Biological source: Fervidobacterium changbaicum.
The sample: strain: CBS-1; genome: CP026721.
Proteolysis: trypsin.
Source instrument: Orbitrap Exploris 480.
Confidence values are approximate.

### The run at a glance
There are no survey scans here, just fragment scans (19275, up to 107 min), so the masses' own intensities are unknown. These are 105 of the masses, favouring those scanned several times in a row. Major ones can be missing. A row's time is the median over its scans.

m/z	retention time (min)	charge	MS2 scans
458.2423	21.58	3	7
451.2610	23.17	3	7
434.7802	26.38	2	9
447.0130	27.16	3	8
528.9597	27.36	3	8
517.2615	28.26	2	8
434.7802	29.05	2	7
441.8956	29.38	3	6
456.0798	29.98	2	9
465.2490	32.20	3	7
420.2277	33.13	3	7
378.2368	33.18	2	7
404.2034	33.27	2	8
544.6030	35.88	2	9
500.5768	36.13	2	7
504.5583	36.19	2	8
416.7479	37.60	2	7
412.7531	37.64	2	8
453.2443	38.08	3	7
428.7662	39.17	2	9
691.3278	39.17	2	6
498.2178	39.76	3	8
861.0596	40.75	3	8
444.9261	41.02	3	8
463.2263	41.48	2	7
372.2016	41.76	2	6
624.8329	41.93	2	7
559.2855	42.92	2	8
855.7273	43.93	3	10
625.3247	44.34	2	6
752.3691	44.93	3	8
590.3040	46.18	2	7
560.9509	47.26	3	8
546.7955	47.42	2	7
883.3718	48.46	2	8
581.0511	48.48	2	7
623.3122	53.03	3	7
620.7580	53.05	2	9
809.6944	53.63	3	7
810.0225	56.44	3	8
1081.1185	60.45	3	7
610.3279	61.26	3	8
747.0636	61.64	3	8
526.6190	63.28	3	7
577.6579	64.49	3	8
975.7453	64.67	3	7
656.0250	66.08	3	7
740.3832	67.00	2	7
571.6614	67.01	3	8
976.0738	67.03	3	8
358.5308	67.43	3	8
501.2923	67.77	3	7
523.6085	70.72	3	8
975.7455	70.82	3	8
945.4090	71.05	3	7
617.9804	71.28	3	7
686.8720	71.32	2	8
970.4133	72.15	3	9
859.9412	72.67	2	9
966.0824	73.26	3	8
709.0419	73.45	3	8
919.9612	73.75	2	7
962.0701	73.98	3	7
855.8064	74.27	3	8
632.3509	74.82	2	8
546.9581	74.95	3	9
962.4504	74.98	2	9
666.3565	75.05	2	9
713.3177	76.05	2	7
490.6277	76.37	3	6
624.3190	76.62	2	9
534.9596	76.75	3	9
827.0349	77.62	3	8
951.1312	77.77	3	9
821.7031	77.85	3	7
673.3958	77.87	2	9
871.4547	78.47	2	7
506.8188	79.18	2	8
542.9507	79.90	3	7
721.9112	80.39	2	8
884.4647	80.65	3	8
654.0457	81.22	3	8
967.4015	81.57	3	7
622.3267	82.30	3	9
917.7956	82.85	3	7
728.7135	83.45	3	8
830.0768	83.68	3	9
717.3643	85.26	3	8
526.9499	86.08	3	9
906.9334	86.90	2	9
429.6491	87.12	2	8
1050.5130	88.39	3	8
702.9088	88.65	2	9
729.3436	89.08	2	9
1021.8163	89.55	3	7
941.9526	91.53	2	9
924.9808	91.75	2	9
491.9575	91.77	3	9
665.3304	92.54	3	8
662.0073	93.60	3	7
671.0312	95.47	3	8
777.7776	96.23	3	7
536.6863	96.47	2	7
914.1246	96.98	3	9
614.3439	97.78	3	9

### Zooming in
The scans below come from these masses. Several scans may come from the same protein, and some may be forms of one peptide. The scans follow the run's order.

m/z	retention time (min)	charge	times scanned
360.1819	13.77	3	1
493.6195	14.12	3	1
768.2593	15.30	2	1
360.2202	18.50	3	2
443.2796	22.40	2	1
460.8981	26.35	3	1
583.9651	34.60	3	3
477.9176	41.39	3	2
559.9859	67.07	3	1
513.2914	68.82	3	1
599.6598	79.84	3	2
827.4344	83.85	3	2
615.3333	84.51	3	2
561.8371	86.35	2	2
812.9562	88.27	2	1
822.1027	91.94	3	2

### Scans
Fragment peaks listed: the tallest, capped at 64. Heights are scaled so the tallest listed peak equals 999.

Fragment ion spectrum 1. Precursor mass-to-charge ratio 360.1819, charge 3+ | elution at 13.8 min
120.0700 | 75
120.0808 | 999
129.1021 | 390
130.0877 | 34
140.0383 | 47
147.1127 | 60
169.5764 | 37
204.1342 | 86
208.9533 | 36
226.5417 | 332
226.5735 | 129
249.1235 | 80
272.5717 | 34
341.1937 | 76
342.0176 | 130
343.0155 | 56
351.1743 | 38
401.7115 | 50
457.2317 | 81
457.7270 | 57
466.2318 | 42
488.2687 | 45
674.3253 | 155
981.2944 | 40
Peak assignments: 147.1127 y1; 204.1342 y2; 341.1937 y3; 488.2687 y4; 674.3253 y6; 401.7115 y7(2+); 466.2318 y8(2+); 129.1021 y1-H2O; 130.0877 y1-NH3; 457.2317 y8-H2O(2+); 457.7270 y8-NH3(2+); 249.1235 a2; 120.0808 immonium F
Assignment: FEKGEFHGK
Estimated probability: 99%
Alternatives: none close

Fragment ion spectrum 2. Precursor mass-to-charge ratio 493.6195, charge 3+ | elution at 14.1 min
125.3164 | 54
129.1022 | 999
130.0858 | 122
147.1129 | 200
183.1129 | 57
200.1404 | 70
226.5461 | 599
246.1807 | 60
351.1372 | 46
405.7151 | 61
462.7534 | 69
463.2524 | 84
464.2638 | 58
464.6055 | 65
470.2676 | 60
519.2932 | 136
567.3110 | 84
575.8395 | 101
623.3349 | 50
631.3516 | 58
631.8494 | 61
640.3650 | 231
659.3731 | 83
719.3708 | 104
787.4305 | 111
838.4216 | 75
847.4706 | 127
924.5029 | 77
Peak assignments: 147.1129 y1; 659.3731 y5; 787.4305 y6; 924.5029 y7; 462.7534 y7(2+); 519.2932 y8(2+); 575.8395 y9(2+); 640.3650 y10(2+); 200.1404 b2; 129.1022 y1-H2O; 130.0858 y1-NH3; 631.3516 y10-H2O(2+); 631.8494 y10-NH3(2+); 183.1129 b2-NH3
Assignment: AKEILHQNRIEK
Estimated probability: 99%
Alternatives: none close

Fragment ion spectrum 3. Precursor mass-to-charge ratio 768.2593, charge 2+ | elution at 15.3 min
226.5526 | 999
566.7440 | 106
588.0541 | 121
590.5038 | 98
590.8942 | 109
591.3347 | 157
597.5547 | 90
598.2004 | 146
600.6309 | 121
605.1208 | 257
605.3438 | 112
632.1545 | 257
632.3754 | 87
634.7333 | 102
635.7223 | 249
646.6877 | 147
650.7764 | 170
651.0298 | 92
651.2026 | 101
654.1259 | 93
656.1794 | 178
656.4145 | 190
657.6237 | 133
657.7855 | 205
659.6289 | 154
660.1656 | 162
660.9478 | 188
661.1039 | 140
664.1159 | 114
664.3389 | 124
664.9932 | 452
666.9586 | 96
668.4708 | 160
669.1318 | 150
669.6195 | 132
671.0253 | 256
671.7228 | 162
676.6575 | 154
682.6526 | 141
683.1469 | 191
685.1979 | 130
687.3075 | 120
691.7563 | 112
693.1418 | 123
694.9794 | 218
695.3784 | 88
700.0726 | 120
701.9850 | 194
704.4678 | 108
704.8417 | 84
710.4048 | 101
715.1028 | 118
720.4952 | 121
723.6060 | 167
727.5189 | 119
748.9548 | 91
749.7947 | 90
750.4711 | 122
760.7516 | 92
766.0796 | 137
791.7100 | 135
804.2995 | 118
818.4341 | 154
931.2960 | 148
Peak assignments: none
Assignment: no confident match

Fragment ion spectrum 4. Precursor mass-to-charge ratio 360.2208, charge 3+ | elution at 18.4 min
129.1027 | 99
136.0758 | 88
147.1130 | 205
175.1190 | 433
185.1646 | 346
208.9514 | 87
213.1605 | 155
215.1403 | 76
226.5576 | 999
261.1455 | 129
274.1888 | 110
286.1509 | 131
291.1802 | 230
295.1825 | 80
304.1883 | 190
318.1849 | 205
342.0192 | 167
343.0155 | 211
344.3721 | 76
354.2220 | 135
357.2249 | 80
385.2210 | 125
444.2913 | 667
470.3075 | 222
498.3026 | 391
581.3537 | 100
Peak assignments: 175.1190 y1; 274.1888 y2; 444.2913 y4; 581.3537 y5; 291.1802 y5(2+); 286.1509 b2; 385.2210 b3; 498.3026 b4; 318.1849 b5(2+); 357.2249 a3; 470.3075 a4; 354.2220 prec-H2O(3+); 185.1646 internal VI-CO; 213.1605 internal VI
Assignment: ERVIHGIVR
Estimated probability: 99%
Alternatives: none close
Protein: Small ribosomal subunit protein uS8 (rpsH, A0ABX5QRI2)

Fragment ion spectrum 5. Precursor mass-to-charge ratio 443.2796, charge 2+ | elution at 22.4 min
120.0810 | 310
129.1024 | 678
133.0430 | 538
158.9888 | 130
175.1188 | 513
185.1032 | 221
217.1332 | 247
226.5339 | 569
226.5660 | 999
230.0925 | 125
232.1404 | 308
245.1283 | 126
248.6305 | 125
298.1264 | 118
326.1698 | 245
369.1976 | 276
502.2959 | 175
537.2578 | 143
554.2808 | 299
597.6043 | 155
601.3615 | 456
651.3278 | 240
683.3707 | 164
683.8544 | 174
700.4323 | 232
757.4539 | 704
Peak assignments: 175.1188 y1; 502.2959 y4; 601.3615 y5; 700.4323 y6; 757.4539 y7
Assignment: KGVVVLDR
Estimated probability: 99%
Alternatives: none close

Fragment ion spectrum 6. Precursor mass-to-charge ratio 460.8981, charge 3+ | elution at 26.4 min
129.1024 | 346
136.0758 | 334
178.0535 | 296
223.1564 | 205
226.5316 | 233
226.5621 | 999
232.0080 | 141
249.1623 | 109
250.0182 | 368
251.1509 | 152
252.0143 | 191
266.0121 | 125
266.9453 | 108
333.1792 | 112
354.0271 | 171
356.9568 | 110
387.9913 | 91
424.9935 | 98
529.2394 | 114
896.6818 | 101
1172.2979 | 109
Peak assignments: 333.1792 y3; 251.1509 b2; 529.2394 b4; 129.1024 y1-H2O; 223.1564 a2; 136.0758 immonium Y
Assignment: HIYDYDIKEGK
Estimated probability: 90%
Alternatives: none close

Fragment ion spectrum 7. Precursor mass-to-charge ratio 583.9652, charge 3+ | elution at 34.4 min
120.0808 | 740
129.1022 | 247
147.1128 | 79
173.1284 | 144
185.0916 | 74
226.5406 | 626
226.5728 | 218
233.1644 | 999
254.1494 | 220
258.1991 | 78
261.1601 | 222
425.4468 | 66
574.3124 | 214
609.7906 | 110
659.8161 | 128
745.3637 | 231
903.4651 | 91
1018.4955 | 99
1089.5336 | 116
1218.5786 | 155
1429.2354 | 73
Peak assignments: 147.1128 y1; 903.4651 y7; 1018.4955 y8; 1089.5336 y9; 1218.5786 y10; 609.7906 y10(2+); 745.3637 y13(2+); 261.1601 b2; 129.1022 y1-H2O; 233.1644 a2; 120.0808 immonium F
Assignment: FIATVEADTHENFKK
Estimated probability: 90%
Alternatives: none close

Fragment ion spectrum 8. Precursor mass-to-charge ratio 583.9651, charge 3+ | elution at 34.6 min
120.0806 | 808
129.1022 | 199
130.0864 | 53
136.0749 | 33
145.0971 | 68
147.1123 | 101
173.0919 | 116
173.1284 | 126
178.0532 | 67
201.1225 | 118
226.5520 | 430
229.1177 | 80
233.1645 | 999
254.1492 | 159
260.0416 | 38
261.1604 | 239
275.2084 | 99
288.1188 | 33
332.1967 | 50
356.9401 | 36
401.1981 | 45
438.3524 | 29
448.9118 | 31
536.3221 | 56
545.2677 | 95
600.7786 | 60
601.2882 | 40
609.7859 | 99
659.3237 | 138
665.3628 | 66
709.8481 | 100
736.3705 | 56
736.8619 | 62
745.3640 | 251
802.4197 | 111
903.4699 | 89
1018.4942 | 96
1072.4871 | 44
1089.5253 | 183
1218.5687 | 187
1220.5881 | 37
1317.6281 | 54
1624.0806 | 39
Same precursor as scan 7 and at about the same time. Shared peaks include scan 7's b2, y1, y7, y8, y9, y10, y10(2+) and y13(2+).
Peak assignments: 147.1123 y1; 275.2084 y2; 536.3221 y4; 665.3628 y5; 802.4197 y6; 903.4699 y7; 1018.4942 y8; 1089.5253 y9; 545.2677 y9(2+); 1218.5687 y10; 609.7859 y10(2+); 1317.6281 y11; 659.3237 y11(2+); 709.8481 y12(2+); 745.3640 y13(2+); 261.1604 b2; 332.1967 b3; 129.1022 y1-H2O; 130.0864 y1-NH3; 1072.4871 y9-NH3; 600.7786 y10-H2O(2+); 601.2882 y10-NH3(2+); 736.3705 y13-H2O(2+); 736.8619 y13-NH3(2+); 233.1645 a2; 145.0971 internal AT-CO; 173.0919 internal AT; 173.1284 internal TV-CO; 201.1225 internal TV; 229.1177 internal VE; 288.1188 internal ADT; 120.0806 immonium F
Assignment: FIATVEADTHENFKK
Estimated probability: 99%
Alternatives: none close

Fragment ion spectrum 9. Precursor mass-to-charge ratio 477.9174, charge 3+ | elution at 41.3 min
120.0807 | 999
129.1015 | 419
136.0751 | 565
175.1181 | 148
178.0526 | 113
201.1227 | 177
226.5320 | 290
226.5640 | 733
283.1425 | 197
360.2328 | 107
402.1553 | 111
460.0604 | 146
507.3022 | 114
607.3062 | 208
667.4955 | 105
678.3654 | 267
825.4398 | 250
Peak assignments: 175.1181 y1; 360.2328 y3; 507.3022 y4; 678.3654 y6; 825.4398 y7; 607.3062 b5; 201.1227 internal LS; 120.0807 immonium F; 136.0751 immonium Y
Assignment: KDLSYFGNFGKR
Estimated probability: 90%
Alternatives: none close

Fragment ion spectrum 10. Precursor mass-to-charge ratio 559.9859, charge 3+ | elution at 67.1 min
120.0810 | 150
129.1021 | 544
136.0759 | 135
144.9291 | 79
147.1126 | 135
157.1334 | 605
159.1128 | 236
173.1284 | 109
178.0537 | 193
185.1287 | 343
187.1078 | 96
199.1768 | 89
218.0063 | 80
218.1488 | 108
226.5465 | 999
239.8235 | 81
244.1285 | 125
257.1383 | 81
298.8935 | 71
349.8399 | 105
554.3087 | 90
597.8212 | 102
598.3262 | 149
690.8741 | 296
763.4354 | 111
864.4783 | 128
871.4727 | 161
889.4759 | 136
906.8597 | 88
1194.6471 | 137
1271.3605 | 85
Peak assignments: 147.1126 y1; 218.1488 y2; 763.4354 y7; 864.4783 y8; 554.3087 y10(2+); 1194.6471 y11; 597.8212 y11(2+); 690.8741 y13(2+); 185.1287 b2; 129.1021 y1-H2O; 157.1334 a2; 120.0810 immonium F; 598.3262 y11(2+) 13C
Assignment: ALISVSDKTGIVEFAK
Estimated probability: 99%
Alternatives: none close
Protein: IMP cyclohydrolase (CBS1_04930, A0ABX5QRN1)

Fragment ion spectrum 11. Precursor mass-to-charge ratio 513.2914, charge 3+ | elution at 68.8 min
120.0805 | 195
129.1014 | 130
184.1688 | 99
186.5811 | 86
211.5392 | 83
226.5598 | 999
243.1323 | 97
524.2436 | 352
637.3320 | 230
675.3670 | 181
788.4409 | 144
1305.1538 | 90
Peak assignments: 675.3670 y6; 788.4409 y7; 524.2436 b5; 637.3320 b6; 129.1014 y1-H2O
Assignment: HSEGIIILENVVSK
Estimated probability: 90%
Alternatives: none close

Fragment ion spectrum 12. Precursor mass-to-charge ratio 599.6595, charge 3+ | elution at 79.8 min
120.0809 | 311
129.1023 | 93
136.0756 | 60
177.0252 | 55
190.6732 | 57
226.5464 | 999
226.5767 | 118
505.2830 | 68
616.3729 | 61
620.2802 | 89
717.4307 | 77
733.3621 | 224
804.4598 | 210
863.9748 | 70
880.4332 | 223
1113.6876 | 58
Peak assignments: 616.3729 y6; 717.4307 y7; 804.4598 y8; 620.2802 b5; 733.3621 b6; 880.4332 b7; 120.0809 immonium F; 136.0756 immonium Y
Assignment: NRYDAIFISTGLTLGR
Estimated probability: 90%
Alternatives: none close

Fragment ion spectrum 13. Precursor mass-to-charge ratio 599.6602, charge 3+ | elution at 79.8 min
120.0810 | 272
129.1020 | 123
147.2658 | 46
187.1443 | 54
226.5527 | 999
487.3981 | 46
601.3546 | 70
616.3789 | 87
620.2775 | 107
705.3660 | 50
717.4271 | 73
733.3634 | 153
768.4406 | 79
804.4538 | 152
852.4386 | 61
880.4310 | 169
The same precursor as scan 12 and at about the same time. Shared peaks include that scan's b5, b6, b7, y6, y7 and y8.
Peak assignments: 616.3789 y6; 717.4271 y7; 804.4538 y8; 620.2775 b5; 733.3634 b6; 880.4310 b7; 705.3660 a6; 852.4386 a7; 120.0810 immonium F
Assignment: NRYDAIFISTGLTLGR
Estimated probability: 90%
Alternatives: none close

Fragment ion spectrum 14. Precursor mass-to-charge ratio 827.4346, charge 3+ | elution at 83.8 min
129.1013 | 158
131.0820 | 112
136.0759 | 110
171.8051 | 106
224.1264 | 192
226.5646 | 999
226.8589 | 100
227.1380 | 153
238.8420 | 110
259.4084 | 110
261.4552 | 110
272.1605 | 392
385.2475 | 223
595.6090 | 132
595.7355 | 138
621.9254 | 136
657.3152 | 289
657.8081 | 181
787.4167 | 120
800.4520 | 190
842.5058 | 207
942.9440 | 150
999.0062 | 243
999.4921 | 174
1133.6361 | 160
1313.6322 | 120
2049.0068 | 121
Peak assignments: 842.5058 y7; 1133.6361 y10; 999.0062 y18(2+); 272.1605 b3; 385.2475 b4; 131.0820 a2
Assignment: SALIVIGTDM[Oxidation]GLC[Carbamidomethyl]GSFPTEIVKR
Estimated probability: 60%
Alternatives: none close

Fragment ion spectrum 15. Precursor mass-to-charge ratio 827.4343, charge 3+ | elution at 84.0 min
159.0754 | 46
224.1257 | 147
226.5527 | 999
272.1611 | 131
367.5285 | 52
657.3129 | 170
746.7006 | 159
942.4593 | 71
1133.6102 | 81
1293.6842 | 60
Peak assignments: 1133.6102 y10; 1293.6842 y11; 942.4593 y17(2+); 159.0754 b2; 272.1611 b3
Assignment: SALIVIGTDM[Oxidation]GLC[Carbamidomethyl]GSFPTEIVKR
Estimated probability: 60%
Alternatives: none close

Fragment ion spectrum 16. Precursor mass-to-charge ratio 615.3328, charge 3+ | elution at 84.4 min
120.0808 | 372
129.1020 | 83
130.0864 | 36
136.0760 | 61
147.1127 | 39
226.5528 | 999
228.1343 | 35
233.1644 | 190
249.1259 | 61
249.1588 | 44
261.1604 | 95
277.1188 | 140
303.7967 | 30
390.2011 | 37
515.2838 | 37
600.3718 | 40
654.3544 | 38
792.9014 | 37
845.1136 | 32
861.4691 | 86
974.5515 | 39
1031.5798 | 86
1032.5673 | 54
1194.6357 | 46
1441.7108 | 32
Peak assignments: 147.1127 y1; 861.4691 y8; 974.5515 y9; 1031.5798 y10; 1194.6357 y11; 261.1604 b2; 129.1020 y1-H2O; 130.0864 y1-NH3; 233.1644 a2; 390.2011 internal LFE; 120.0808 immonium F; 136.0760 immonium Y
Assignment: FLFEIYGLSGEKIAEK
Estimated probability: 90%
Alternatives: none close

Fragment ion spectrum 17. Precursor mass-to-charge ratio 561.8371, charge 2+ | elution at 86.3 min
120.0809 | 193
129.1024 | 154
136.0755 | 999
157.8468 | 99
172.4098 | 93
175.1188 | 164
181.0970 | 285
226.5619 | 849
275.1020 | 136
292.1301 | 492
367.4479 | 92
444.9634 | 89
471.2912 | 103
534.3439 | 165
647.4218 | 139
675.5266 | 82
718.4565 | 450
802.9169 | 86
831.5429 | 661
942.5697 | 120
Peak assignments: 175.1188 y1; 534.3439 y4; 647.4218 y5; 718.4565 y6; 831.5429 y7; 292.1301 b2; 942.5697 y8-NH3; 275.1020 b2-NH3; 120.0809 immonium F; 136.0755 immonium Y
Assignment: YQIAIFLVR
Estimated probability: 99%
Alternatives: none close

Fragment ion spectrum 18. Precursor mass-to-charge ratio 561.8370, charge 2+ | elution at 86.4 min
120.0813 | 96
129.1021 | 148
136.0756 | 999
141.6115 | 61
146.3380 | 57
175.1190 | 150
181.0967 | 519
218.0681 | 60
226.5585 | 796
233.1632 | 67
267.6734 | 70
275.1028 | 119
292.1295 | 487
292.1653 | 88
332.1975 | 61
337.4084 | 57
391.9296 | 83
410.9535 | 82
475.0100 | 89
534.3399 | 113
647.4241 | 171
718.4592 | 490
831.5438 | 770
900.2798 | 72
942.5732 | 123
The same precursor as scan 17 and at about the same time. The peaks in common include scan 17's b2, y1, y4, y5, y6 and y7.
Peak assignments: 175.1190 y1; 534.3399 y4; 267.6734 y4(2+); 647.4241 y5; 718.4592 y6; 831.5438 y7; 292.1295 b2; 942.5732 y8-NH3; 275.1028 b2-NH3; 332.1975 internal AIF; 120.0813 immonium F; 136.0756 immonium Y
Assignment: YQIAIFLVR
Estimated probability: 99%
Alternatives: none close

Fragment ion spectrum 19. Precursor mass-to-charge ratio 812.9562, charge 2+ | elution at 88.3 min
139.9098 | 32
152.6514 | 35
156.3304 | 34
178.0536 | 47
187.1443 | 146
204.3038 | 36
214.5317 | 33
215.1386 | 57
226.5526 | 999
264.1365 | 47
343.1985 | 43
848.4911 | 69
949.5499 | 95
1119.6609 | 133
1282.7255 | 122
Peak assignments: 848.4911 y8; 949.5499 y9; 1119.6609 y11; 1282.7255 y12; 215.1386 b2; 343.1985 b3; 187.1443 a2
Assignment: TIQYGITGYIILGGR
Estimated probability: 90%
Alternatives: none close

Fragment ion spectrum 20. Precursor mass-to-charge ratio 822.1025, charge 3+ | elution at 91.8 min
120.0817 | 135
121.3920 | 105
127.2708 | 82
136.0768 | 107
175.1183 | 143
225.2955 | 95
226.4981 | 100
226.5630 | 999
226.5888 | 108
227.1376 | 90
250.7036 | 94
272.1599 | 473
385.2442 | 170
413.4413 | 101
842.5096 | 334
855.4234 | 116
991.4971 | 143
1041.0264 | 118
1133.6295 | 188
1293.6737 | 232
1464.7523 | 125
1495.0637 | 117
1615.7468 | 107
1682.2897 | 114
Peak assignments: 175.1183 y1; 842.5096 y7; 1133.6295 y10; 855.4234 y15(2+); 272.1599 b3; 385.2442 b4; 120.0817 immonium F
Assignment: SALIVIGTDMGLC[Carbamidomethyl]GSFPTEIVKR
Estimated probability: 90%
Alternatives: none close

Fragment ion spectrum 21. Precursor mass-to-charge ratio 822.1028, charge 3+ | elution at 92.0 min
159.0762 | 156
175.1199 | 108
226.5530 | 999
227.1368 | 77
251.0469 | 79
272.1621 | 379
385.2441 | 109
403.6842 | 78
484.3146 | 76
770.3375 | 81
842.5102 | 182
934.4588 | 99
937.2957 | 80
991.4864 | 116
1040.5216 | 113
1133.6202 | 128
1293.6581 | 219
The same precursor as scan 20 and at about the same time. Shared peaks include scan 20's b3, b4, y1, y7 and y10.
Peak assignments: 175.1199 y1; 842.5102 y7; 1133.6202 y10; 1293.6581 y11; 934.4588 y17(2+); 1040.5216 y19(2+); 159.0762 b2; 272.1621 b3; 385.2441 b4; 484.3146 b5
Assignment: SALIVIGTDMGLC[Carbamidomethyl]GSFPTEIVKR
Estimated probability: 90%
Alternatives: none close

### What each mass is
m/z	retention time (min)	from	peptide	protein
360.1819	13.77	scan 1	FEKGEFHGK	-
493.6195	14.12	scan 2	AKEILHQNRIEK	-
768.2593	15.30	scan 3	unassigned	-
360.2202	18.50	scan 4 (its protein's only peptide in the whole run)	ERVIHGIVR	rpsH (rests on one peptide)
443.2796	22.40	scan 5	KGVVVLDR	-
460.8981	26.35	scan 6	HIYDYDIKEGK	-
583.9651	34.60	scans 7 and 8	FIATVEADTHENFKK	-
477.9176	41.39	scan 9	KDLSYFGNFGKR	-
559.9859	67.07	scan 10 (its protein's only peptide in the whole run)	ALISVSDKTGIVEFAK	IMP cyclohydrolase (A0ABX5QRN1) (rests on one peptide)
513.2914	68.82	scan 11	HSEGIIILENVVSK	-
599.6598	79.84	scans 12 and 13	NRYDAIFISTGLTLGR	-
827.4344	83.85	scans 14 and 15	SALIVIGTDM[Oxidation]GLC[Carbamidomethyl]GSFPTEIVKR (uncertain)	-
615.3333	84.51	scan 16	FLFEIYGLSGEKIAEK	-
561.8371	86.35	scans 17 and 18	YQIAIFLVR	-
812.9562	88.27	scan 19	TIQYGITGYIILGGR	-
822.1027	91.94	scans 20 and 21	SALIVIGTDMGLC[Carbamidomethyl]GSFPTEIVKR	-